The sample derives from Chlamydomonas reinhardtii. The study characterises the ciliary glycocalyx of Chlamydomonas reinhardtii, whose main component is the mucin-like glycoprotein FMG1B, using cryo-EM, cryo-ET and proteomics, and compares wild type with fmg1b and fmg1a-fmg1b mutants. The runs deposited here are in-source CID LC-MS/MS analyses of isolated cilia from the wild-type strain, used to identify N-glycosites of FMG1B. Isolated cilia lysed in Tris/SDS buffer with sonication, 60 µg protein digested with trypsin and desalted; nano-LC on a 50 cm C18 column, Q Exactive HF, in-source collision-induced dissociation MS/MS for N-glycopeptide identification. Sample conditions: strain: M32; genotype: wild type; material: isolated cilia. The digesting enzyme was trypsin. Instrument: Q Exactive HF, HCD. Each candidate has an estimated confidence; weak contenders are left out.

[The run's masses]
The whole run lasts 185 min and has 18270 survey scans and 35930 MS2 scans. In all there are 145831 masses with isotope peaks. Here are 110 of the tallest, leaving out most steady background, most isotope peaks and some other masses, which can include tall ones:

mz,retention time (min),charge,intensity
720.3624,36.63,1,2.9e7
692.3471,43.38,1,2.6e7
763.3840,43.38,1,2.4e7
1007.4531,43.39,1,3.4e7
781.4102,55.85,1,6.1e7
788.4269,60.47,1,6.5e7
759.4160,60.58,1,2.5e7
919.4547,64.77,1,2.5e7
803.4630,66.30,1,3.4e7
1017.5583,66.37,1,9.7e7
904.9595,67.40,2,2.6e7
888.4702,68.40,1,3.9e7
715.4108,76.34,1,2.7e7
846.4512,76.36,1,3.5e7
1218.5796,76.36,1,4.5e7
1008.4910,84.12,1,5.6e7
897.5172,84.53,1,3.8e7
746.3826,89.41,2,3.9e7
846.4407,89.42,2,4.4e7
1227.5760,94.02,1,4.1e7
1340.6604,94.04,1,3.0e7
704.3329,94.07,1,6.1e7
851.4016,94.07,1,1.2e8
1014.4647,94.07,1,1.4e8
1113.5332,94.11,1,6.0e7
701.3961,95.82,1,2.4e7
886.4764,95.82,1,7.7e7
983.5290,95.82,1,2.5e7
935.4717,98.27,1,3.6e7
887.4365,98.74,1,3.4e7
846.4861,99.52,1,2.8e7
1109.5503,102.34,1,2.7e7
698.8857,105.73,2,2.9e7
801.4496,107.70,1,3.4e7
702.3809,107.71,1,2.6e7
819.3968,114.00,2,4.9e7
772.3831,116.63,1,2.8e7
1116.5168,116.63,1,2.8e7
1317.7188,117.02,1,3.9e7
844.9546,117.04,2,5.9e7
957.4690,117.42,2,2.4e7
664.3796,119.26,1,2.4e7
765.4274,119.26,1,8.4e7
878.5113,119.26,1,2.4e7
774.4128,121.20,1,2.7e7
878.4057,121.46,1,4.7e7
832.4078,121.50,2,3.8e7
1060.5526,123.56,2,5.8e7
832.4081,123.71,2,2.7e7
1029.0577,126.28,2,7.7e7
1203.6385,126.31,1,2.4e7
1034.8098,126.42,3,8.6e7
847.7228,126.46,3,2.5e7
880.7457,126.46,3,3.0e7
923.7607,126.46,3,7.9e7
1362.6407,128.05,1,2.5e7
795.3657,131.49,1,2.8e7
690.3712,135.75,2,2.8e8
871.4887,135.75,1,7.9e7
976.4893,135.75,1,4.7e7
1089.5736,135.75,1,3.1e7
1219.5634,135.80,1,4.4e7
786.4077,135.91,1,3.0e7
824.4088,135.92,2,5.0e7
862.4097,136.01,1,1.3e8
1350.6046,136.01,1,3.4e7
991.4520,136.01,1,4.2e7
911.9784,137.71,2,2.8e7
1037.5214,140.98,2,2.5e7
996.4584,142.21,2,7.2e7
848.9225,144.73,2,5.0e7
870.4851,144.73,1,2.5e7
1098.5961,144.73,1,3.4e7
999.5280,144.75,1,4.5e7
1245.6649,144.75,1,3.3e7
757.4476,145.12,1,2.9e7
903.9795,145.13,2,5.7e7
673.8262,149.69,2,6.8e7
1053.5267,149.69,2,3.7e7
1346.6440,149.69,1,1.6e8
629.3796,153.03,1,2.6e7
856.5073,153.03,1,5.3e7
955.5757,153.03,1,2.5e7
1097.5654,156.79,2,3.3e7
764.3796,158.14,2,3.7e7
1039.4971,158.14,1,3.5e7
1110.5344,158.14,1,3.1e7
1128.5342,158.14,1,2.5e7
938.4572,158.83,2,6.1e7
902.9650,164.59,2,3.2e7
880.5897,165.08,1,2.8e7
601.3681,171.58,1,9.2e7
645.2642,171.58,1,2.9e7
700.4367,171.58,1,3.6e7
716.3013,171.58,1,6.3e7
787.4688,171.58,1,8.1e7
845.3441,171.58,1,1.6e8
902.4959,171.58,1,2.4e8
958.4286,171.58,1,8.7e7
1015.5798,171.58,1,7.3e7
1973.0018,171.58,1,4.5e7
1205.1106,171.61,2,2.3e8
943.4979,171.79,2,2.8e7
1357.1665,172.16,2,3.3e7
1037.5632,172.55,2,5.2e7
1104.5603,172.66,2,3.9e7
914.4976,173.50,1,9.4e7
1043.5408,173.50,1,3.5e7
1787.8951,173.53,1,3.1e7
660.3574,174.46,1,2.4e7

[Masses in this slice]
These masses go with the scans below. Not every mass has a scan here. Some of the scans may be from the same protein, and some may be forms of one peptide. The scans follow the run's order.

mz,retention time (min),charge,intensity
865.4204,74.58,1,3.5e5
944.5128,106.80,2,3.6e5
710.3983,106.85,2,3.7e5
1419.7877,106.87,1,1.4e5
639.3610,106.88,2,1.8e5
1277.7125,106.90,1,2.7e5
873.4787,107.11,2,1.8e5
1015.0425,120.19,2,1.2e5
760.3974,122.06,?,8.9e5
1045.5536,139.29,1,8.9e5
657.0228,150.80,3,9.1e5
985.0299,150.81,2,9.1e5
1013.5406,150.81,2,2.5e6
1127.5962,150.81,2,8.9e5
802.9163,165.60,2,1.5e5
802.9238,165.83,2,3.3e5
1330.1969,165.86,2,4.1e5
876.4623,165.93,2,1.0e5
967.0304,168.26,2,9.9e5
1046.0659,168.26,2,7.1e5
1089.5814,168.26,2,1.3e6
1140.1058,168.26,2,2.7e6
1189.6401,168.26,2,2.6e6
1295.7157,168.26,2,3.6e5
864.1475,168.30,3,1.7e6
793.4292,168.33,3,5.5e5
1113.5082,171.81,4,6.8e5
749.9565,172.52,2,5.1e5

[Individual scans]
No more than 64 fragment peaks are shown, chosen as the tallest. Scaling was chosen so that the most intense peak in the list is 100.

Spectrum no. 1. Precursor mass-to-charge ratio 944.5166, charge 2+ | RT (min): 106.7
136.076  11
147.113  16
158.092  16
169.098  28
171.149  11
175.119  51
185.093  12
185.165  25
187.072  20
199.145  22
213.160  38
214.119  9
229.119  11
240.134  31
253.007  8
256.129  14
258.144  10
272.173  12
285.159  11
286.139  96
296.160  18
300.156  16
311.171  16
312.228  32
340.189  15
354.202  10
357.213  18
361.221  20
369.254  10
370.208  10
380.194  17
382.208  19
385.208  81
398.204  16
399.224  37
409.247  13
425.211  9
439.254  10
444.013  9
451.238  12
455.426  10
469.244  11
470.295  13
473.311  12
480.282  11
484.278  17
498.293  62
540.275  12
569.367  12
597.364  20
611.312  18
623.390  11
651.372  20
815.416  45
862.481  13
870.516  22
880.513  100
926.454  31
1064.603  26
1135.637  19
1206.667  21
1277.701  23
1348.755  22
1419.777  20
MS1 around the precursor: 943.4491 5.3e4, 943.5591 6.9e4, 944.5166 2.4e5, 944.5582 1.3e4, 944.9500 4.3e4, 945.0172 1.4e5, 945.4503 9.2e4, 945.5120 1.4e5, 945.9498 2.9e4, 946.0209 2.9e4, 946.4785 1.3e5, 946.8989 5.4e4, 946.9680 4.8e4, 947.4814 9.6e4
Ranked matches:
#1 AASPAAAAAAAGHGAVVQLQR (90%)
From: 5-methyltetrahydropteroyltriglutamate--homocysteine S-methyltransferase (CHLRE_03g180750v5, A8JH37)
Interpreted peaks: y1 (175.119); PAA internal (240.134); y10 (1064.603); y13 (1277.701); y8 (870.516); y14 (1348.755); y12 (1206.667); y15 (1419.777); y11 (1135.637); PAAAA internal (382.208); b8 (611.312); b5-18 (380.194); PAAA internal (311.171); y1-17 (158.092); b5 (398.204); ASP internal (256.129); b6-18 (451.238); b7 (540.275); b6 (469.244); a5 (370.208); AAA internal (214.119)

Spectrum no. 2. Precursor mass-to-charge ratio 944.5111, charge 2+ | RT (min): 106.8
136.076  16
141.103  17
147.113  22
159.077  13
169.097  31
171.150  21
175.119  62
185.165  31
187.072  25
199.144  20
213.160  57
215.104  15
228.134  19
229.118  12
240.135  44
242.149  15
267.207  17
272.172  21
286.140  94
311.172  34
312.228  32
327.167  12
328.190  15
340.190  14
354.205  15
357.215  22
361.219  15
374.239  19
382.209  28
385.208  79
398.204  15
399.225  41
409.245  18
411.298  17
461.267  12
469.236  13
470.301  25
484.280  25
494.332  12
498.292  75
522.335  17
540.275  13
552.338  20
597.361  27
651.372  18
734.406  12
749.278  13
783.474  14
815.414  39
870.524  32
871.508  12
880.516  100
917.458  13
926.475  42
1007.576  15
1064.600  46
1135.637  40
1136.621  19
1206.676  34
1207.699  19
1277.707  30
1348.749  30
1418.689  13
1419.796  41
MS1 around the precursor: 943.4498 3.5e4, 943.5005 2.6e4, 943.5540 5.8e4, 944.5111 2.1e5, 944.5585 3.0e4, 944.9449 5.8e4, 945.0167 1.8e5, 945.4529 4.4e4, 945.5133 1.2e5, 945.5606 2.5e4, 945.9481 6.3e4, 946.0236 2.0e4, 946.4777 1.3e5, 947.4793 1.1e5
The same precursor as scan 1 and at about the same time. Shared peaks include scan 1's y1, y8, y10, y11, y12, y13, y14 and y15.
Ranked matches:
#1 AASPAAAAAAAGHGAVVQLQR (99%)
From: 5-methyltetrahydropteroyltriglutamate--homocysteine S-methyltransferase (CHLRE_03g180750v5, A8JH37)
Interpreted peaks: y1 (175.119); y10 (1064.600); PAA internal (240.135); y15 (1419.796); y11 (1135.637); PAAA internal (311.172); y12 (1206.676); y8 (870.524); y13 (1277.707); y14 (1348.749); PAAAA internal (382.209); GAV internal (228.134); b5 (398.204); y9 (1007.576); b7 (540.275); b6 (469.236); b4 (327.167)

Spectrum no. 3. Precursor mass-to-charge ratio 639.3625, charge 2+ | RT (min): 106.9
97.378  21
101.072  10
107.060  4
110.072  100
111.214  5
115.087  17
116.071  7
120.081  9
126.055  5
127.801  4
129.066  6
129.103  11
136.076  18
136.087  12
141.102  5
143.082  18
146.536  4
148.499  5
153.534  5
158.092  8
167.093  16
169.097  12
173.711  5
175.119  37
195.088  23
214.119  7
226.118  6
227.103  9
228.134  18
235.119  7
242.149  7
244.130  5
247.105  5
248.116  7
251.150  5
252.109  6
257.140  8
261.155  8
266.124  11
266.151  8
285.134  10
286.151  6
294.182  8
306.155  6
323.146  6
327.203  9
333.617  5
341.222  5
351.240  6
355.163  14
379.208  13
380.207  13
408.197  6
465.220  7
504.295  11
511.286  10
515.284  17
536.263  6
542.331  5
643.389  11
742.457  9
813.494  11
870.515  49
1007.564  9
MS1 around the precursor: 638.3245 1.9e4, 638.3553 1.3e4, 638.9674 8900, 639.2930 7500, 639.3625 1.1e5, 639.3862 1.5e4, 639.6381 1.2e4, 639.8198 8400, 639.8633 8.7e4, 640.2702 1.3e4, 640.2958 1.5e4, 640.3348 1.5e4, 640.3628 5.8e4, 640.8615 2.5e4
Compared with scan 2, this peptide measures about 610.30 Da lighter. Shared peaks include scan 2's y1, y8 and y9.
Ranked matches:
#1 AAAGHGAVVQLQR (99%)
From: 5-methyltetrahydropteroyltriglutamate--homocysteine S-methyltransferase (CHLRE_03g180750v5, A8JH37)
Interpreted peaks: imm(H) (110.072); y8 (870.515); y1 (175.119); GH internal (195.088); b2 (143.082); VQ internal (228.134); a2 (115.087); GH-28 internal (167.093); a5 (380.207); AGH internal (266.124); y5 (643.389); y9^2 (504.295); y7 (813.494); imm(Q) (101.072); y6 (742.457); VVQ internal (327.203); y9 (1007.564); y1-17 (158.092); QL internal (242.149); b6 (465.220); b3 (214.119); AGHG internal (323.146); y2-17 (286.151); GHG internal (252.109); b7 (536.263); AG internal (129.066); b5 (408.197)

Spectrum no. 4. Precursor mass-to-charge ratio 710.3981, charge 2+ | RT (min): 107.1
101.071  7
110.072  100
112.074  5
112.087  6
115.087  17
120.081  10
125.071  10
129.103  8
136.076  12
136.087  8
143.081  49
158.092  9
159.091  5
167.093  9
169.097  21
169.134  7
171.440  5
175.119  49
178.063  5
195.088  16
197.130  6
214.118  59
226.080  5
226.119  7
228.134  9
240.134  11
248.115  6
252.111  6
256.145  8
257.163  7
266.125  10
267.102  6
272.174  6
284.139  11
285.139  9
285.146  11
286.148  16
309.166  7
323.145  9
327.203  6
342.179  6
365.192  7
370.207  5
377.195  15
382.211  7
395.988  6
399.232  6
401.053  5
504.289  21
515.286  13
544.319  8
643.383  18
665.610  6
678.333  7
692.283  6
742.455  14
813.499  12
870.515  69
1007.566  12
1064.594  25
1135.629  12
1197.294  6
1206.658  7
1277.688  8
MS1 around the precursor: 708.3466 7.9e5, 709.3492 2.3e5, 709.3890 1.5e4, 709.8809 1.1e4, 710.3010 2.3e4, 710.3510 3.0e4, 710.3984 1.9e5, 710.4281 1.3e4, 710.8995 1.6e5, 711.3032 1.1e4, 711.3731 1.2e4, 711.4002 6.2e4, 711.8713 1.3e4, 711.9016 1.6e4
Relative to scan 3, the neutral mass is about 142.07 Da heavier. The two peak together, so the shorter may have broken off the longer in the ion source. Recurring here: scan 3's b3, y1, y5, y6, y7, y8, y9 and y9^2. Shifted by that mass: that scan's b7 to 678.333 (b9 here).
Ranked matches:
#1 AAAAAGHGAVVQLQR (99%)
From: 5-methyltetrahydropteroyltriglutamate--homocysteine S-methyltransferase (CHLRE_03g180750v5, A8JH37)
Interpreted peaks: imm(H) (110.072); y8 (870.515); b3 (214.118); b2 (143.081); y1 (175.119); y10 (1064.594); y9^2 (504.289); y5 (643.383); a2 (115.087); GH internal (195.088); y2-17 (286.148); y6 (742.455); y7 (813.499); y11 (1135.629); y9 (1007.566); AGH internal (266.125); b2-18 (125.071); GH-28 internal (167.093); y1-17 (158.092); VQ internal (228.134); AGHG internal (323.145); y4 (544.319); y13 (1277.688); b9 (678.333); HGAV internal (365.192); imm(Q) (101.071); y12 (1206.658); imm(R-17) (112.087); y3-17 (399.232); GHG internal (252.111); VVQ internal (327.203); QLQ internal (370.207)

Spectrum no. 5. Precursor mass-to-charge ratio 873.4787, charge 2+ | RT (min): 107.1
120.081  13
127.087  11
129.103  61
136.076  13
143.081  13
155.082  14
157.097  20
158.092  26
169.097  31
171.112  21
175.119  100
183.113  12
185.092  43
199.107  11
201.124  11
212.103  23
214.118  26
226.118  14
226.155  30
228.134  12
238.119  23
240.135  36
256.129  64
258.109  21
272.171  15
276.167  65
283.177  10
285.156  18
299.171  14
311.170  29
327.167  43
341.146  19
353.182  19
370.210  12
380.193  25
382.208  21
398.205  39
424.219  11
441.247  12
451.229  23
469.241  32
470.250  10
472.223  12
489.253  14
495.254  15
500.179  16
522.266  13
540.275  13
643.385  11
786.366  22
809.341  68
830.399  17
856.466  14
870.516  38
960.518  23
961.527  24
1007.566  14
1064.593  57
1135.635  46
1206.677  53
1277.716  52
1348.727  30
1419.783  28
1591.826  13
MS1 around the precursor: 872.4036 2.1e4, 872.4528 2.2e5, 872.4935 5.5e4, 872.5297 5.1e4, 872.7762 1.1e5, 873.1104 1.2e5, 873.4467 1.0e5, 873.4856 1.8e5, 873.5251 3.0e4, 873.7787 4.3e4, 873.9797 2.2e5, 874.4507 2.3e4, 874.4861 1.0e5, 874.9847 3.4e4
Compared with scan 2, the neutral mass is about 142.06 Da lighter. Recurring here: that scan's y8, y9, y10, y11, y12, y13, y14 and y15. Shifted by that mass: that scan's b6 to 327.167 (b4 here), b7 to 398.205 (b5 here).
Ranked matches:
#1 SPAAAAAAAGHGAVVQLQR (99%)
From: 5-methyltetrahydropteroyltriglutamate--homocysteine S-methyltransferase (CHLRE_03g180750v5, A8JH37)
Interpreted peaks: y1 (175.119); b3 (256.129); y10 (1064.593); y12 (1206.677); y13 (1277.716); y11 (1135.635); b4 (327.167); b2 (185.092); b5 (398.205); y8 (870.516); PAA internal (240.135); b6 (469.241); PA internal (169.097); y14 (1348.727); PAAA internal (311.170); y15 (1419.783); AAA internal (214.118); y1-17 (158.092); b5-18 (380.193); b3-18 (238.119); b6-18 (451.229); AV internal (171.112); PAAAA internal (382.208); a2 (157.097); AAAA internal (285.156); a4 (299.171); y9 (1007.566); AA internal (143.081); b7-18 (522.266); b7 (540.275); a5 (370.210); a3 (228.134); a6 (441.247); y5 (643.385)

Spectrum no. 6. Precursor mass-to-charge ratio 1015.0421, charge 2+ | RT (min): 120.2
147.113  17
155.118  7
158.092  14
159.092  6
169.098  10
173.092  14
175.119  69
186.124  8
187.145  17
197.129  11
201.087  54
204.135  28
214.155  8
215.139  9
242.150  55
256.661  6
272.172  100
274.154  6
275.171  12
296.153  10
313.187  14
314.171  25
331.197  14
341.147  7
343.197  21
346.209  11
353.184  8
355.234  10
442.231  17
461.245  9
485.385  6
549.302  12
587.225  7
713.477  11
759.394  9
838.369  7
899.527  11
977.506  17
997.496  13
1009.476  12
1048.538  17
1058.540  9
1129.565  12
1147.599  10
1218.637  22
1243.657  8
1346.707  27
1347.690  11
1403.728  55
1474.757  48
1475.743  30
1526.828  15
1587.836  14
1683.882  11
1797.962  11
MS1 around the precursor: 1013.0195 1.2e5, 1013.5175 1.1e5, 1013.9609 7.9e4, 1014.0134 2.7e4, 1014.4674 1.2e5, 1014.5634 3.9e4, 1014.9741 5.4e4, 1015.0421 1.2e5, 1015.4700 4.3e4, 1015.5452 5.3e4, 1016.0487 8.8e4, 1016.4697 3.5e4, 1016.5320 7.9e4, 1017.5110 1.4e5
Ranked matches:
#1 AELQLAGGAAVAPVAGGVEAAGK with a sodium ion in place of a proton (+21.982 Da); the site is not settled (90%)
From: 5-methyltetrahydropteroyltriglutamate--homocysteine S-methyltransferase (CHLRE_03g180750v5, A8JH37)
Interpreted peaks: LAG internal (242.150); y17 (1403.728); b2 (201.087); y18 (1474.757); y2 (204.135); y16 (1346.707); b3 (314.171); y14 (1218.637); b4 (442.231); y12 (1048.538); y1 (147.113); y11 (977.506); y19 (1587.836); a2 (173.092); QLA internal (313.187); y3 (275.171); y4 (346.209); b19 (1683.882); LQL internal (355.234); y13 (1147.599); y2-18 (186.124)

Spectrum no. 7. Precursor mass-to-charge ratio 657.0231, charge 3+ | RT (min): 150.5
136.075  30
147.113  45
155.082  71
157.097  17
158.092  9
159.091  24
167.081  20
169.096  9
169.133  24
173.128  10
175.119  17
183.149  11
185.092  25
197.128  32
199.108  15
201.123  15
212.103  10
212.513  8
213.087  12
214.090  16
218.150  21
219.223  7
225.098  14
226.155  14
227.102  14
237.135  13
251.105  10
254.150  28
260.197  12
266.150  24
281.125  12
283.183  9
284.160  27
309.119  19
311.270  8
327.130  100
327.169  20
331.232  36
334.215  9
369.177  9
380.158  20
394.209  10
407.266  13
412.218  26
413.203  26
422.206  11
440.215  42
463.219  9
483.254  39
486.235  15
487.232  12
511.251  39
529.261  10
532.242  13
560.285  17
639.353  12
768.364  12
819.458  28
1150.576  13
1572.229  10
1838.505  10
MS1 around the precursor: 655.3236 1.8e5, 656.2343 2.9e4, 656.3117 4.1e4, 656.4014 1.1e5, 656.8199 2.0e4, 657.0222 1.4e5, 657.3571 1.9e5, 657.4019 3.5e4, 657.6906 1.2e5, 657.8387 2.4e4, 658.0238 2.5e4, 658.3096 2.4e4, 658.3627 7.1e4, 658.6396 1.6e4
Ranked matches:
#1 PGVYDVHSPVVPSVEFIK (90%)
From: 5-methyltetrahydropteroyltriglutamate--homocysteine S-methyltransferase (CHLRE_03g180750v5, A8JH37)
Interpreted peaks: b2 (155.082); y1 (147.113); imm(Y) (136.075); b3 (254.150); y7 (819.458); SPV internal (284.160); PSVE internal (413.203); SPV-18 internal (266.150); a3 (226.155); b5 (532.242); y3 (407.266); b7 (768.364); y2 (260.197); SVEF internal (463.219)

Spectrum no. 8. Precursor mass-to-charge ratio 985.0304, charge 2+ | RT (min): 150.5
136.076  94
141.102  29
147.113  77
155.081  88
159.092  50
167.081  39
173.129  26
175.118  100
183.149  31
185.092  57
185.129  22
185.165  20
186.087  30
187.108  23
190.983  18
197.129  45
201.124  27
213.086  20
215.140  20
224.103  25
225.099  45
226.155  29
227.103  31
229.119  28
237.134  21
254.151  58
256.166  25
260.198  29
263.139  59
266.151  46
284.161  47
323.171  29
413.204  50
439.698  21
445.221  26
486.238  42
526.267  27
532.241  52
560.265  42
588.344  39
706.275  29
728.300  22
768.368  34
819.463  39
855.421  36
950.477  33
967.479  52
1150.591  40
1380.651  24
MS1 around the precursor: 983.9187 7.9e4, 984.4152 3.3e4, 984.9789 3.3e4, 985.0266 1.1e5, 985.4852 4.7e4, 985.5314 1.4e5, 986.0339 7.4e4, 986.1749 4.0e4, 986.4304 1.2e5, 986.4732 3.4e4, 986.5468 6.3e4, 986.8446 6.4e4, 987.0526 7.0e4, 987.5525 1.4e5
Same neutral mass as scan 7, in a different charge state and at about the same time. Recurring here: that scan's b2, b3, b5, b7, y1, y2 and y7.
Ranked matches:
#1 PGVYDVHSPVVPSVEFIK (90%)
From: 5-methyltetrahydropteroyltriglutamate--homocysteine S-methyltransferase (CHLRE_03g180750v5, A8JH37)
Interpreted peaks: imm(Y) (136.076); b2 (155.081); y1 (147.113); b3 (254.151); b5 (532.241); PSVE internal (413.204); SPV internal (284.161); SPV-18 internal (266.151); b11 (1150.591); y7 (819.463); b7 (768.368); y2 (260.198); a3 (226.155); b10^2 (526.267)

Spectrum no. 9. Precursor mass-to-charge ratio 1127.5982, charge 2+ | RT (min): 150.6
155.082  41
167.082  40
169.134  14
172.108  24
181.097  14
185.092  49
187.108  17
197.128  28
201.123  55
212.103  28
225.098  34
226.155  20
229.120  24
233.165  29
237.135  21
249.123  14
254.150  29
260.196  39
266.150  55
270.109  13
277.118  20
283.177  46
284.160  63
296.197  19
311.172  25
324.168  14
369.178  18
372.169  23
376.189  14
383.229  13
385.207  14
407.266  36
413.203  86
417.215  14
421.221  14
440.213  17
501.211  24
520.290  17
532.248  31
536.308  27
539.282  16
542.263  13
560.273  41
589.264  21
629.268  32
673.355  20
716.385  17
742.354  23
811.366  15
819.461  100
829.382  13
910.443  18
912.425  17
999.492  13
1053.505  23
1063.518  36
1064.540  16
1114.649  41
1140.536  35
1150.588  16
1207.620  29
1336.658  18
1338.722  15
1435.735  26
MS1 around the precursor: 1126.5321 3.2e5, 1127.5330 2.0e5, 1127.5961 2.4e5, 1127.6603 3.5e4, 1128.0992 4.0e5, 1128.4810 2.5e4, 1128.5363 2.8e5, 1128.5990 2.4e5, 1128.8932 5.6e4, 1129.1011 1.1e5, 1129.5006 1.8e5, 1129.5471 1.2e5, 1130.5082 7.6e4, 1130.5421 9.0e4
Relative to scan 7, the neutral mass is about 285.13 Da heavier. The two peak together, so the shorter may have broken off the longer in the ion source. The peaks in common include that scan's y2, y3 and y7. Shifted by that mass: scan 7's b2 to 440.213 (b5 here), b3 to 539.282 (b6 here), b7 to 1053.505 (b10 here).
Ranked matches:
#1 DIGPGVYDVHSPVVPSVEFIK (99%)
From: 5-methyltetrahydropteroyltriglutamate--homocysteine S-methyltransferase (CHLRE_03g180750v5, A8JH37)
Interpreted peaks: y7 (819.461); PSVE internal (413.203); SPV internal (284.160); a2 (201.123); SPV-18 internal (266.150); y10 (1114.649); PSVEF internal (560.273); y2 (260.196); y3 (407.266); b11 (1140.536); PGV internal (254.150); GPG internal (212.103); y4 (536.308); b14 (1435.735); GPGV internal (311.172); b2 (229.120); b10 (1053.505); PSVEFI internal (673.355); PVV internal (296.197); b13 (1336.658); b5 (440.213); b6 (539.282); y12 (1338.722); VHSP internal (421.221); VEF internal (376.189); VHS internal (324.168); PGVY internal (417.215); SPVV internal (383.229)

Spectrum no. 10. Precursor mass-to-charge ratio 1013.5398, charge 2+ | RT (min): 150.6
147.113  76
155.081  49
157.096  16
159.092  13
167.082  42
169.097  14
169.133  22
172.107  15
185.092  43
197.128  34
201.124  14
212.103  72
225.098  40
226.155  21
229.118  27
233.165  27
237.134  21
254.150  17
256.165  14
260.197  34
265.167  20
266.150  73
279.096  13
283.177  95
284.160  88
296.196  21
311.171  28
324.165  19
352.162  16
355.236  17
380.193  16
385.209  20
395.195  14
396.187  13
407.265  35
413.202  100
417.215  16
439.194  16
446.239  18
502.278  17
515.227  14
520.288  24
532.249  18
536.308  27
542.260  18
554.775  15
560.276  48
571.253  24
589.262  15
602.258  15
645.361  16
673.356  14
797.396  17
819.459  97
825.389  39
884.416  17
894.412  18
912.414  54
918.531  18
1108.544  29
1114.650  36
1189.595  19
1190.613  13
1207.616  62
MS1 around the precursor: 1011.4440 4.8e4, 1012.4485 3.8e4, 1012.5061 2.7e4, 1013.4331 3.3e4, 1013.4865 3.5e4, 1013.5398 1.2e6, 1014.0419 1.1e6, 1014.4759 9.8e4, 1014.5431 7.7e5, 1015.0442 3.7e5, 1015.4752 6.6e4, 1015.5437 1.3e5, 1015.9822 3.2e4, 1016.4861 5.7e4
Against scan 7, this peptide measures about 57.02 Da heavier. The two peak together, so the shorter may have broken off the longer in the ion source. Recurring here: that scan's y1, y2, y3 and y7. Moved by the same mass: scan 7's b2 to 212.103 (b3 here), b3 to 311.171 (b4 here), b5 to 589.262 (b6 here), b7 to 825.389 (b8 here).
Ranked matches:
#1 GPGVYDVHSPVVPSVEFIK (99%)
From: 5-methyltetrahydropteroyltriglutamate--homocysteine S-methyltransferase (CHLRE_03g180750v5, A8JH37)
Interpreted peaks: PSVE internal (413.202); y7 (819.459); a4 (283.177); SPV internal (284.160); y1 (147.113); SPV-18 internal (266.150); b3 (212.103); b12 (1207.616); b9 (912.414); b2 (155.081); PSVEF internal (560.276); b8 (825.389); y10 (1114.650); y3 (407.265); y2 (260.197); b11 (1108.544); b4 (311.171); y4 (536.308); b6-18 (571.253); PVV internal (296.196); VHS internal (324.165); b12-18 (1189.595); y8 (918.531); b9-18 (894.412); PGV internal (254.150); a8 (797.396); DVH internal (352.162); DVHS internal (439.194); PGVY internal (417.215); b11^2 (554.775); b6 (589.262); YDVH internal (515.227); PSVEFI internal (673.356)

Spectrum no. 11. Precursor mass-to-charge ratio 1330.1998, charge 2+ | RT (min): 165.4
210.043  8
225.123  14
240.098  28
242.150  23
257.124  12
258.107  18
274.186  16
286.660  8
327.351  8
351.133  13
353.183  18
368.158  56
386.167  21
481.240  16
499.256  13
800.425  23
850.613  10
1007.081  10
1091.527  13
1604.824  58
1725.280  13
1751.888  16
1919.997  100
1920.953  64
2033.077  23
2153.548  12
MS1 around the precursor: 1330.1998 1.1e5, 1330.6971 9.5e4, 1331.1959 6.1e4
Ranked matches:
#1 EQQLQLPAFPTTTIGSFPQTAEVR (90%)
From: 5-methyltetrahydropteroyltriglutamate--homocysteine S-methyltransferase (CHLRE_03g180750v5, A8JH37)
Interpreted peaks: y18 (1919.997); y15 (1604.824); b3-18 (368.158); b2-18 (240.098); QL internal (242.150); y7 (800.425); y19 (2033.077); b3 (386.167); b2 (258.107); y16 (1751.888); y2 (274.186); b4-18 (481.240); y10 (1091.527); b4 (499.256); QQ internal (257.124)

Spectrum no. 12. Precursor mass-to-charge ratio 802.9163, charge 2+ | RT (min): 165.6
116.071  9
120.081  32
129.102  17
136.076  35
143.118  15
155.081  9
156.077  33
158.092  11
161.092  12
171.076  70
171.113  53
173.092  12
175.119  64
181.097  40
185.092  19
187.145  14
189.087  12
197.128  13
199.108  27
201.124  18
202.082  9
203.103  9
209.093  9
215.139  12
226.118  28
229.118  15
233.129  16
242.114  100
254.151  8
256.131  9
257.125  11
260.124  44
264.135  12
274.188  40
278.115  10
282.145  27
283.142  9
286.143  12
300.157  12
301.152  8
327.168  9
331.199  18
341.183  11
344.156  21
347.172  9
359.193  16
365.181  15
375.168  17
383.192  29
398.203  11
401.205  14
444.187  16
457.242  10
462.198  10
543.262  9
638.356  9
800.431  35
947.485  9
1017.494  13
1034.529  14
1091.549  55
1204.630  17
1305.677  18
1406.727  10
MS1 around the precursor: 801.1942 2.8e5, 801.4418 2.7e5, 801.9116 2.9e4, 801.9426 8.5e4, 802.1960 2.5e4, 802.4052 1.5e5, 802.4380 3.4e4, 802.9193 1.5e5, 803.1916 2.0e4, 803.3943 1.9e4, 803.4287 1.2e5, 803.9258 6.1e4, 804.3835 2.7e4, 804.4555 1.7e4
Relative to scan 11, the neutral mass is about 1054.57 Da lighter. The peaks in common include that scan's y2, y7 and y10.
Ranked matches:
#1 PTTTIGSFPQTAEVR (99%)
From: 5-methyltetrahydropteroyltriglutamate--homocysteine S-methyltransferase (CHLRE_03g180750v5, A8JH37)
Interpreted peaks: y1 (175.119); y10 (1091.549); a2 (171.113); b2-18 (181.097); y2 (274.188); y7 (800.431); imm(F) (120.081); b4-18 (383.192); PQ internal (226.118); b3-18 (282.145); b2 (199.108); TT-18 internal (185.092); y12 (1305.677); EV-28 internal (201.124); y11 (1204.630); TIGS internal (359.193); EV internal (229.118); y9 (1034.529); b4 (401.205); TI-28 internal (187.145); TI-18 internal (197.128); y9-17 (1017.494); TA internal (173.092); TI internal (215.139); b3 (300.157); PQTA internal (398.203); y1-17 (158.092); y13 (1406.727); y4-17 (457.242); y8 (947.485); TT internal (203.103); TA-18 internal (155.081); QTA-18 internal (283.142); PQT internal (327.168); QTA internal (301.152)

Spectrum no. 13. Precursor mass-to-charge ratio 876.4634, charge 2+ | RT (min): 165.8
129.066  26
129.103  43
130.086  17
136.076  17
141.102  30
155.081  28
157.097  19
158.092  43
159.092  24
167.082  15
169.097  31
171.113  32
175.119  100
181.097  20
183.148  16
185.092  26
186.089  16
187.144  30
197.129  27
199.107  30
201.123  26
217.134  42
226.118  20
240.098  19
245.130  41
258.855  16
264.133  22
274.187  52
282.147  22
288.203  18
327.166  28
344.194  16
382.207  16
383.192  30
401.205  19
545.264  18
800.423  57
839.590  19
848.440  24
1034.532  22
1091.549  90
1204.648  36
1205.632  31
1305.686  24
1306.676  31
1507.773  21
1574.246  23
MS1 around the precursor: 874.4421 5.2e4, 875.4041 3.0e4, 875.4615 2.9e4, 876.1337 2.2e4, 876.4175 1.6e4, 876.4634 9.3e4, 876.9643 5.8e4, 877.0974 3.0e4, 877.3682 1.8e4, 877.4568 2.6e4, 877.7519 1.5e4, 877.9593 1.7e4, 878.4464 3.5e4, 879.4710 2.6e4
Against scan 12, this peptide measures about 147.09 Da heavier. Recurring here: that scan's y1, y2, y7, y9, y10, y11 and y12.
Ranked matches:
#1 FPTTTIGSFPQTAEVR (99%)
From: 5-methyltetrahydropteroyltriglutamate--homocysteine S-methyltransferase (CHLRE_03g180750v5, A8JH37)
Interpreted peaks: y1 (175.119); y10 (1091.549); y7 (800.423); y2 (274.187); y1-17 (158.092); a2 (217.134); b2 (245.130); y11 (1204.648); PQT internal (327.166); y12 (1305.686); y9 (1034.532); y14 (1507.773); PTTT internal (401.205)

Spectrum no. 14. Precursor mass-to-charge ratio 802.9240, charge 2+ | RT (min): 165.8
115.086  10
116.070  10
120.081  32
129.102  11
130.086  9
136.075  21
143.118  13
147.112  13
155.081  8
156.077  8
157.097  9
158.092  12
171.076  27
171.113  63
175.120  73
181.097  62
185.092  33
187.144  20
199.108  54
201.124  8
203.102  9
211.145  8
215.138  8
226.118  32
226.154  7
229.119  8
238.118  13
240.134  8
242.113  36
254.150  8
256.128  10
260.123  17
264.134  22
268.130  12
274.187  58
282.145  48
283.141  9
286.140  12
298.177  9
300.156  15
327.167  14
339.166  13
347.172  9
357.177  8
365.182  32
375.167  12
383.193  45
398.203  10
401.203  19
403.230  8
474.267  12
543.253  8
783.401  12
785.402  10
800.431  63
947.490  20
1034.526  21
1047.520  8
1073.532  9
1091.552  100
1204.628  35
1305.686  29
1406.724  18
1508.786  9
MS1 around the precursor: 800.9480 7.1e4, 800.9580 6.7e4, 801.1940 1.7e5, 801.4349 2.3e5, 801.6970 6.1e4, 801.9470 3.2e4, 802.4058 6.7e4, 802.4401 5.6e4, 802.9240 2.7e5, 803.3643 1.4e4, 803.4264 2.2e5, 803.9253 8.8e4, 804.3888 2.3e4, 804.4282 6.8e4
Same precursor as scan 12 and at about the same time. Recurring here: that scan's y2, y7, y8, y9, y10, y11, y12 and y13.
Ranked matches:
#1 PTTTIGSFPQTAEVR (99%)
From: 5-methyltetrahydropteroyltriglutamate--homocysteine S-methyltransferase (CHLRE_03g180750v5, A8JH37)
Interpreted peaks: y10 (1091.552); y1 (175.120); y7 (800.431); a2 (171.113); b2-18 (181.097); y2 (274.187); b2 (199.108); b3-18 (282.145); b4-18 (383.193); y11 (1204.628); TT-18 internal (185.092); imm(F) (120.081); PQ internal (226.118); y12 (1305.686); y9 (1034.526); y8 (947.490); TI-28 internal (187.144); b4 (401.203); y13 (1406.724); b3 (300.156); PQT internal (327.167); y4 (474.267); y7-17 (783.401); y1-17 (158.092); PQTA internal (398.203); TT internal (203.102); y10-18 (1073.532); TI internal (215.138); y3 (403.230); EV internal (229.119); EV-28 internal (201.124)

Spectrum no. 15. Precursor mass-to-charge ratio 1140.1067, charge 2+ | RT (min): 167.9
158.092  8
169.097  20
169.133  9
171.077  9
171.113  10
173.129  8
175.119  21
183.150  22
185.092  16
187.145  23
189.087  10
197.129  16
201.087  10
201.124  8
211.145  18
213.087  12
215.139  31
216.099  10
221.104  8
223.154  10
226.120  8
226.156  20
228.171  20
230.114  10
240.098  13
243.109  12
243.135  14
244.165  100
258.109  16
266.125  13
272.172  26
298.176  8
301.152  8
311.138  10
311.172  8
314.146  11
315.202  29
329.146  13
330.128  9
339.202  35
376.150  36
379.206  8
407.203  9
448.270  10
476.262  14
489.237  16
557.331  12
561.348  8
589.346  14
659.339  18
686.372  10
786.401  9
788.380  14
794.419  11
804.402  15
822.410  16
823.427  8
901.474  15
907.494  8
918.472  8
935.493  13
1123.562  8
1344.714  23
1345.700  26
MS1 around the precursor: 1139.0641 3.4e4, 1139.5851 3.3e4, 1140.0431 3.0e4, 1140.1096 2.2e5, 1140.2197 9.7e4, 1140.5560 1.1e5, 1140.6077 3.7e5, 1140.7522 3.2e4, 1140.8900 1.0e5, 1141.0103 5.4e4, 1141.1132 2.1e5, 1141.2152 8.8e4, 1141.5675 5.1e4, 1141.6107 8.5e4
Ranked matches:
#1 TSSAPLQHLPYDLGLELEAPK (90%)
From: 5-methyltetrahydropteroyltriglutamate--homocysteine S-methyltransferase (CHLRE_03g180750v5, A8JH37)
Interpreted peaks: y2 (244.165); PYD internal (376.150); PLQ internal (339.202); y3 (315.202); y12 (1344.714); y2-18 (226.156); PYDLGL internal (659.339); LPYD internal (489.237); b3-18 (258.109); b8 (822.410); b8-18 (804.402); PLQH internal (476.262); PLQHL internal (589.346); b9 (935.493); b4-18 (329.146); y5 (557.331); a8 (794.419); y6 (686.372); b2 (189.087); b2-18 (171.077); y3-17 (298.176); LQH internal (379.206); a9 (907.494); b17^2 (918.472)

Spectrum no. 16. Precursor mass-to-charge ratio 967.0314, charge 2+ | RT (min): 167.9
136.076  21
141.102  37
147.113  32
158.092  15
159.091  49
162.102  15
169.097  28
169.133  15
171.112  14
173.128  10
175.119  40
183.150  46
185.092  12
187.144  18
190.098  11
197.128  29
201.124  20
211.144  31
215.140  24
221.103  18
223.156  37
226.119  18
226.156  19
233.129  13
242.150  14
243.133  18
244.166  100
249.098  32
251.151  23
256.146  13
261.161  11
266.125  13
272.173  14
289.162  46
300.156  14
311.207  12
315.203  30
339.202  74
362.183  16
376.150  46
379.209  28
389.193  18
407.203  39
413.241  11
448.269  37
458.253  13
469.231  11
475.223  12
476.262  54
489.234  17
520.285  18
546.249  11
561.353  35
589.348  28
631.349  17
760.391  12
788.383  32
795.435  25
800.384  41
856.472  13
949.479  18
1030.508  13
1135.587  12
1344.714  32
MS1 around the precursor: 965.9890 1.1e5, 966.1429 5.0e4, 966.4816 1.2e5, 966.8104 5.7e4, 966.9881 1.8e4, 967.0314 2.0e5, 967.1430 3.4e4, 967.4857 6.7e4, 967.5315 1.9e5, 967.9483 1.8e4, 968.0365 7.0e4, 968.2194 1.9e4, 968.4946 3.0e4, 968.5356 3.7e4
Relative to scan 15, the neutral mass is about 346.15 Da lighter. The two peak together, so the shorter may have broken off the longer in the ion source. The peaks in common include that scan's y2, y3 and y12. Moved by the same mass: that scan's b8 to 476.262 (b4 here), b9 to 589.348 (b5 here).
Ranked matches:
#1 PLQHLPYDLGLELEAPK (99%)
From: 5-methyltetrahydropteroyltriglutamate--homocysteine S-methyltransferase (CHLRE_03g180750v5, A8JH37)
Interpreted peaks: y2 (244.166); b3 (339.202); b4 (476.262); PYD internal (376.150); a2 (183.150); a4 (448.269); a5 (561.353); y1 (147.113); y12 (1344.714); b2 (211.144); y3 (315.203); b5 (589.348); LQH internal (379.209); imm(Y) (136.076); y2-18 (226.156); LPYD internal (489.234); GLE internal (300.156); y8 (856.472); b4-18 (458.253); a3 (311.207); LGLE internal (413.241)

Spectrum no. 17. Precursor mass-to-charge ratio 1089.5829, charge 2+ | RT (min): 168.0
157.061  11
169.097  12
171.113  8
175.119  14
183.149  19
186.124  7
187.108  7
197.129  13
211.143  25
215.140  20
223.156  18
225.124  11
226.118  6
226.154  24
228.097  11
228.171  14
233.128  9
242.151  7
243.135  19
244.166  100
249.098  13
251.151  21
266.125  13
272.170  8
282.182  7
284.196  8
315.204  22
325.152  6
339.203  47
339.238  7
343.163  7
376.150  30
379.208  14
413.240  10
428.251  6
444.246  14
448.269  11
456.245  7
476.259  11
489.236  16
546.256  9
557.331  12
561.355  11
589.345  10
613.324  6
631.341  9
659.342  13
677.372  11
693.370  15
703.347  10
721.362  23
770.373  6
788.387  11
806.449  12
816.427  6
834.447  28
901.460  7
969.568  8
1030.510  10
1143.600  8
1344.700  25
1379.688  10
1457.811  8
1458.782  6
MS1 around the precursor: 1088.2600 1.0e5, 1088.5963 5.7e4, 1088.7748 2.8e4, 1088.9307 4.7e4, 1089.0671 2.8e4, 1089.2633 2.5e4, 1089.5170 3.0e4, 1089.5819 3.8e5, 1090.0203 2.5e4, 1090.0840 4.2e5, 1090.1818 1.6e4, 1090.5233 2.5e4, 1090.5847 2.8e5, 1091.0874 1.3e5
Against scan 15, the neutral mass is about 101.05 Da lighter. The two peak together, so the shorter may have broken off the longer in the ion source. Recurring here: scan 15's y2, y3, y5 and y12. Moved by the same mass: that scan's b8 to 721.362 (b7 here), b9 to 834.447 (b8 here).
Ranked matches:
#1 SSAPLQHLPYDLGLELEAPK (99%)
From: 5-methyltetrahydropteroyltriglutamate--homocysteine S-methyltransferase (CHLRE_03g180750v5, A8JH37)
Interpreted peaks: y2 (244.166); PLQ internal (339.203); PYD internal (376.150); b8 (834.447); y12 (1344.700); y2-18 (226.154); b7 (721.362); y3 (315.204); LPYD internal (489.236); a7 (693.370); y4 (444.246); LQH internal (379.208); PYDLGL internal (659.342); a8 (806.449); y5 (557.331); b3-18 (228.097); b2-18 (157.061); PLQH internal (476.259); PLQHL internal (589.345); b13 (1379.688); b7-18 (703.347); LGLE internal (413.240); PYDLG internal (546.256); y9 (969.568); LGL internal (284.196); y13 (1457.811); APL internal (282.182); b5 (456.245); b4 (343.163); b8-18 (816.427); a5 (428.251); b4-18 (325.152)

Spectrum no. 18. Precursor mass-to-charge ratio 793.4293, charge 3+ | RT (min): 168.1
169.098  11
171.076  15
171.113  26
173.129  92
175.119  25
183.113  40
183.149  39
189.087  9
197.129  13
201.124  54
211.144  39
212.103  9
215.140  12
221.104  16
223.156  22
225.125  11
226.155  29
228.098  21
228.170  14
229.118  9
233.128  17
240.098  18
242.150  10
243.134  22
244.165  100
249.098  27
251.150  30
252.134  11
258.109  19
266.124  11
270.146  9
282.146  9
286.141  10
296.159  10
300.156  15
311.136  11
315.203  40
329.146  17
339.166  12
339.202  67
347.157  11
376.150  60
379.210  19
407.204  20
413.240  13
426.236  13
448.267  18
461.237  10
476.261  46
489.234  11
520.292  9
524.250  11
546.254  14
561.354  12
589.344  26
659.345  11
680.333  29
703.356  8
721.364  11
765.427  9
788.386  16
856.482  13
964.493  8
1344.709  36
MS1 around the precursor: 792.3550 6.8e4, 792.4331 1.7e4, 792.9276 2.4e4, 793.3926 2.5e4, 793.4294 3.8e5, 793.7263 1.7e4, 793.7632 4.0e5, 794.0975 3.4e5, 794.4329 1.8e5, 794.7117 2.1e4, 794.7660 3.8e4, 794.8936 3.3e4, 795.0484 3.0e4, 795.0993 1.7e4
Compared with scan 15, the neutral mass is about 99.07 Da heavier. Shared peaks include scan 15's y2, y3 and y12.
Ranked matches:
#1 VTSSAPLQHLPYDLGLELEAPK (90%)
From: 5-methyltetrahydropteroyltriglutamate--homocysteine S-methyltransferase (CHLRE_03g180750v5, A8JH37)
Interpreted peaks: y2 (244.165); a2 (173.129); PLQ internal (339.202); PYD internal (376.150); b2 (201.124); PLQH internal (476.261); b2-18 (183.113); y3 (315.203); y12 (1344.709); y2-18 (226.155); PLQHL internal (589.344); LQH internal (379.210); GLE internal (300.156); PYDLG internal (546.254); y4-18 (426.236); y8 (856.482); LGLE internal (413.240); TSSA internal (347.157); LPYD internal (489.234); PYDLGL internal (659.345); b9^2 (461.237); DLG internal (286.141); b3-18 (270.146); GLE-18 internal (282.146)

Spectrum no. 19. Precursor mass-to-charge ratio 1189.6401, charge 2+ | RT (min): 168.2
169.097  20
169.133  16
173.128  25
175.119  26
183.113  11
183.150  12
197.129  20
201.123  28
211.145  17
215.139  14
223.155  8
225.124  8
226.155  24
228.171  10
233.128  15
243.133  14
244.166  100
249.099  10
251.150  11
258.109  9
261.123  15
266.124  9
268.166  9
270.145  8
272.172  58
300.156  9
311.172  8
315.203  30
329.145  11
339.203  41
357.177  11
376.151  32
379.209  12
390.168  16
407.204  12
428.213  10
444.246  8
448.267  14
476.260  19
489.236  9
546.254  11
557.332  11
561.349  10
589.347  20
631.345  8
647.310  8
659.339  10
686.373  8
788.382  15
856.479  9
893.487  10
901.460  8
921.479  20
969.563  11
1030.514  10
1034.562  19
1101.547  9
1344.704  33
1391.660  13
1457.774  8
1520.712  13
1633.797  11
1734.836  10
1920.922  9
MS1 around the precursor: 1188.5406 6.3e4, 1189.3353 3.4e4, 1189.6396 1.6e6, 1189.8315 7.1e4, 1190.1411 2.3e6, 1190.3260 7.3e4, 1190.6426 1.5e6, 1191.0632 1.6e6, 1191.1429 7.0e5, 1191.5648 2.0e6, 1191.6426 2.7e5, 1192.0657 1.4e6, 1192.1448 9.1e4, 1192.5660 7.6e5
The same neutral mass as scan 18, at another charge and at about the same time. Shared peaks include that scan's b2, y2, y3, y8 and y12.
Ranked matches:
#1 VTSSAPLQHLPYDLGLELEAPK (90%)
From: 5-methyltetrahydropteroyltriglutamate--homocysteine S-methyltransferase (CHLRE_03g180750v5, A8JH37)
Interpreted peaks: y2 (244.166); PLQ internal (339.203); y12 (1344.704); PYD internal (376.151); y3 (315.203); b2 (201.123); a2 (173.128); y2-18 (226.155); PLQHL internal (589.347); b9 (921.479); b10 (1034.562); PLQH internal (476.260); LQH internal (379.209); b2-18 (183.113); y9 (969.563); PYDLG internal (546.254); y5 (557.332); b4-18 (357.177); a9 (893.487); b5-18 (428.213); PYDLGL internal (659.339); LPYD internal (489.236); y8 (856.479); GLE internal (300.156); b3-18 (270.145); y4 (444.246); y6 (686.373)

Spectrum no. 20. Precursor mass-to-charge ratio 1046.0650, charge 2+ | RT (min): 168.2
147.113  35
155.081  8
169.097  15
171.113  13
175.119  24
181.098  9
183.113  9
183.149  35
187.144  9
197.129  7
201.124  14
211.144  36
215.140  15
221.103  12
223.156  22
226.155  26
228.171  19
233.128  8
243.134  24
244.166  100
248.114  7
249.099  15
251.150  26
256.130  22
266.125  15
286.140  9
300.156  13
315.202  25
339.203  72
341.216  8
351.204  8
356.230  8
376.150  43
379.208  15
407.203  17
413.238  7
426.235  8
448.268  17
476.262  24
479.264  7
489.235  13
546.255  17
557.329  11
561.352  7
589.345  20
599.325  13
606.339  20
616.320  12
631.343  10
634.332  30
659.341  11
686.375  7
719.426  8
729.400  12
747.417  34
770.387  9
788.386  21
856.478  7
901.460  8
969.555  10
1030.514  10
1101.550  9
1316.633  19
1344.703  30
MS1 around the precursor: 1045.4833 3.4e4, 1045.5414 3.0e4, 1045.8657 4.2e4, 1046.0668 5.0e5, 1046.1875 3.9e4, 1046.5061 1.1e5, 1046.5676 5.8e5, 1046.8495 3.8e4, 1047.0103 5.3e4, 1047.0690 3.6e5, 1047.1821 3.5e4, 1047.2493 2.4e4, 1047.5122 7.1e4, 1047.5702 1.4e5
Against scan 17, the neutral mass is about 87.04 Da lighter. The two peak together, so the shorter may have broken off the longer in the ion source. Recurring here: that scan's y2, y3, y5, y9 and y12. Shifted by that mass: scan 17's b4 to 256.130 (b3 here), b7 to 634.332 (b6 here), b8 to 747.417 (b7 here).
Ranked matches:
#1 SAPLQHLPYDLGLELEAPK (99%)
From: 5-methyltetrahydropteroyltriglutamate--homocysteine S-methyltransferase (CHLRE_03g180750v5, A8JH37)
Interpreted peaks: y2 (244.166); PLQ internal (339.203); PYD internal (376.150); y1 (147.113); b7 (747.417); b6 (634.332); y12 (1344.703); y2-18 (226.155); y3 (315.202); PLQH internal (476.262); b3 (256.130); PLQHL internal (589.345); a6 (606.339); PYDLG internal (546.255); LQH internal (379.208); LPYD internal (489.235); GLE internal (300.156); b6-18 (616.320); y13^2 (729.400); PYDLGL internal (659.341); y5 (557.329); y9 (969.555); DLG internal (286.140); y4-18 (426.235); a7 (719.426); b4-18 (351.204); LGLE internal (413.238); y8 (856.478); y6 (686.375); b5-18 (479.264)

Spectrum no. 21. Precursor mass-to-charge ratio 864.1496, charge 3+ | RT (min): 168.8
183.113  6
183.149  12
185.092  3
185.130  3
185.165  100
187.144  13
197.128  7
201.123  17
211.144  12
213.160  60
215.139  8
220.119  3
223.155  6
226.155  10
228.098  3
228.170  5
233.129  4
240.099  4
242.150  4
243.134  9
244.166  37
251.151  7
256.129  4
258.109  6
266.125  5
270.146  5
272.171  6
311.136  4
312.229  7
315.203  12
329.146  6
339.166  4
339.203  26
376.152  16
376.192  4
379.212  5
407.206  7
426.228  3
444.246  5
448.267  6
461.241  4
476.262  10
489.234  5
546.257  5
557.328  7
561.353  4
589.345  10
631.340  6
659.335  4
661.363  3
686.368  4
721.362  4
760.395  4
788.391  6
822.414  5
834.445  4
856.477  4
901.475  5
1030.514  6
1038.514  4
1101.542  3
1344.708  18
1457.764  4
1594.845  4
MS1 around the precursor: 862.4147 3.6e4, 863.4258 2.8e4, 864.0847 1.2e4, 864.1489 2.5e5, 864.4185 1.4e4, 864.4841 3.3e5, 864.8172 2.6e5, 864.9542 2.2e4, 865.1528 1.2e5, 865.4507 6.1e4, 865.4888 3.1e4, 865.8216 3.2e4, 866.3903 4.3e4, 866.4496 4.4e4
Against scan 18, the neutral mass is about 212.16 Da heavier. The peaks in common include that scan's y2, y3, y8 and y12.
Ranked matches:
#1 LVVTSSAPLQHLPYDLGLELEAPK (90%)
From: 5-methyltetrahydropteroyltriglutamate--homocysteine S-methyltransferase (CHLRE_03g180750v5, A8JH37)
Interpreted peaks: a2 (185.165); b2 (213.160); y2 (244.166); PLQ internal (339.203); y12 (1344.708); VT internal (201.123); PYD internal (376.152); y3 (315.203); PL internal (211.144); PL-28 internal (183.149); y2-18 (226.155); PLQH internal (476.262); PLQHL internal (589.345); LE internal (243.134); LE-28 internal (215.139); HL internal (251.151); y5 (557.328); b3 (312.229); VT-18 internal (183.113); HL-28 internal (223.155); PYDLG internal (546.257); LPYD internal (489.234); QH internal (266.125); LQH internal (379.212); y4 (444.246); y8 (856.477); y6 (686.368); SAP internal (256.129); PYDLGL internal (659.335); y14 (1594.845); LQ internal (242.150)

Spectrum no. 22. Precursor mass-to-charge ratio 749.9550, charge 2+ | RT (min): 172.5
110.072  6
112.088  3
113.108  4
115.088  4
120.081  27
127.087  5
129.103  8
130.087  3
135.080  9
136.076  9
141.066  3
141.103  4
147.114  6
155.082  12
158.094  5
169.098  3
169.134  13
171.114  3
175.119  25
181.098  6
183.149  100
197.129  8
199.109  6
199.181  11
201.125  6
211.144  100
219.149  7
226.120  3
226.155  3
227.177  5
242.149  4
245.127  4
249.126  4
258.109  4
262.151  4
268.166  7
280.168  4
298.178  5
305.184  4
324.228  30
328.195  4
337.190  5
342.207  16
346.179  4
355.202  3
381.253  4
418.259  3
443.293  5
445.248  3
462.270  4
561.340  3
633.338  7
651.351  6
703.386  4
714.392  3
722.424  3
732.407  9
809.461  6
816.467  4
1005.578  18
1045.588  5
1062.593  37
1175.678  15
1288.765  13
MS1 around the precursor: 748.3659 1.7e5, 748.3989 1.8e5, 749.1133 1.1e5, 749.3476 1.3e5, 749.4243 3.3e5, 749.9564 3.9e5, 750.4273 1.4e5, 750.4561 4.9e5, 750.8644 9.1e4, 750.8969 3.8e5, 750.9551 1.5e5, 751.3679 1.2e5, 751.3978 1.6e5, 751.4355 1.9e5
Ranked matches:
#1 PILIGPVTFVSLSR (99%)
From: 5-methyltetrahydropteroyltriglutamate--homocysteine S-methyltransferase (CHLRE_03g180750v5, A8JH37)
Interpreted peaks: b2 (211.144); a2 (183.149); y10 (1062.593); b3 (324.228); imm(F) (120.081); y1 (175.119); y9 (1005.578); y11 (1175.678); y12 (1288.765); PV-28 internal (169.134); GP internal (155.082); IL-28 internal (199.181); PV internal (197.129); IGP internal (268.166); VT internal (201.125); PVT internal (298.178); GP-28 internal (127.087); y1-17 (158.094); IL internal (227.177); y4 (462.270); TF internal (249.126); y2-17 (245.127); LIGP internal (381.253); y2 (262.151); PVT-18 internal (280.168); PVTF internal (445.248); y5 (561.340); imm(R-17) (112.088); IG internal (171.114)

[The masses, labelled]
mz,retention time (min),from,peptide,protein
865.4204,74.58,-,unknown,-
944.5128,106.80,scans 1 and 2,AASPAAAAAAAGHGAVVQLQR,5-methyltetrahydropteroyltriglutamate--homocysteine S-methyltransferase (A8JH37)
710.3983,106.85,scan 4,AAAAAGHGAVVQLQR,5-methyltetrahydropteroyltriglutamate--homocysteine S-methyltransferase (A8JH37)
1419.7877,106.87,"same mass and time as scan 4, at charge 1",AAAAAGHGAVVQLQR,5-methyltetrahydropteroyltriglutamate--homocysteine S-methyltransferase (A8JH37)
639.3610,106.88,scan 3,AAAGHGAVVQLQR,5-methyltetrahydropteroyltriglutamate--homocysteine S-methyltransferase (A8JH37)
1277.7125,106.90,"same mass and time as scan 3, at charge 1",AAAGHGAVVQLQR,5-methyltetrahydropteroyltriglutamate--homocysteine S-methyltransferase (A8JH37)
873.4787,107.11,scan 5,SPAAAAAAAGHGAVVQLQR,5-methyltetrahydropteroyltriglutamate--homocysteine S-methyltransferase (A8JH37)
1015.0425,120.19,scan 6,AELQLAGGAAVAPVAGGVEAAGK with a sodium ion in place of a proton (+21.982 Da); the site is not settled,5-methyltetrahydropteroyltriglutamate--homocysteine S-methyltransferase (A8JH37)
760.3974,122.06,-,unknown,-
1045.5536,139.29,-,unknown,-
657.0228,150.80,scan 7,PGVYDVHSPVVPSVEFIK,5-methyltetrahydropteroyltriglutamate--homocysteine S-methyltransferase (A8JH37)
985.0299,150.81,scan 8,PGVYDVHSPVVPSVEFIK,5-methyltetrahydropteroyltriglutamate--homocysteine S-methyltransferase (A8JH37)
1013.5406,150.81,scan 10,GPGVYDVHSPVVPSVEFIK,5-methyltetrahydropteroyltriglutamate--homocysteine S-methyltransferase (A8JH37)
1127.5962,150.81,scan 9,DIGPGVYDVHSPVVPSVEFIK,5-methyltetrahydropteroyltriglutamate--homocysteine S-methyltransferase (A8JH37)
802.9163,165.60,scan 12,PTTTIGSFPQTAEVR,5-methyltetrahydropteroyltriglutamate--homocysteine S-methyltransferase (A8JH37)
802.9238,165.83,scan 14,PTTTIGSFPQTAEVR,5-methyltetrahydropteroyltriglutamate--homocysteine S-methyltransferase (A8JH37)
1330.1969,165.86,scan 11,EQQLQLPAFPTTTIGSFPQTAEVR,5-methyltetrahydropteroyltriglutamate--homocysteine S-methyltransferase (A8JH37)
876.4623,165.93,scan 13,FPTTTIGSFPQTAEVR,5-methyltetrahydropteroyltriglutamate--homocysteine S-methyltransferase (A8JH37)
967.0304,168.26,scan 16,PLQHLPYDLGLELEAPK,5-methyltetrahydropteroyltriglutamate--homocysteine S-methyltransferase (A8JH37)
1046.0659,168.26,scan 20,SAPLQHLPYDLGLELEAPK,5-methyltetrahydropteroyltriglutamate--homocysteine S-methyltransferase (A8JH37)
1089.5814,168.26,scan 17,SSAPLQHLPYDLGLELEAPK,5-methyltetrahydropteroyltriglutamate--homocysteine S-methyltransferase (A8JH37)
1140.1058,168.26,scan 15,TSSAPLQHLPYDLGLELEAPK,5-methyltetrahydropteroyltriglutamate--homocysteine S-methyltransferase (A8JH37)
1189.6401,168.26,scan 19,VTSSAPLQHLPYDLGLELEAPK,5-methyltetrahydropteroyltriglutamate--homocysteine S-methyltransferase (A8JH37)
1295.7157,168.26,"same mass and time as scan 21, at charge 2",LVVTSSAPLQHLPYDLGLELEAPK,5-methyltetrahydropteroyltriglutamate--homocysteine S-methyltransferase (A8JH37)
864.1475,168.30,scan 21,LVVTSSAPLQHLPYDLGLELEAPK,5-methyltetrahydropteroyltriglutamate--homocysteine S-methyltransferase (A8JH37)
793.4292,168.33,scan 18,VTSSAPLQHLPYDLGLELEAPK,5-methyltetrahydropteroyltriglutamate--homocysteine S-methyltransferase (A8JH37)
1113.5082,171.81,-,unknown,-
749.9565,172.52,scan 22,PILIGPVTFVSLSR,5-methyltetrahydropteroyltriglutamate--homocysteine S-methyltransferase (A8JH37)

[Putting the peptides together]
- Scans 1, 2, 3, 4, 5, 6, 7, 8, 9, 10, 11, 12, 13, 14, 15, 16, 17, 18, 19, 20, 21 and 22: 18 peptides of 5-methyltetrahydropteroyltriglutamate--homocysteine S-methyltransferase (CHLRE_03g180750v5, A8JH37). These scans cover residues 161-174, 331-354, 387-407, 437-460, 704-724 and 775-797 of its 815 residues.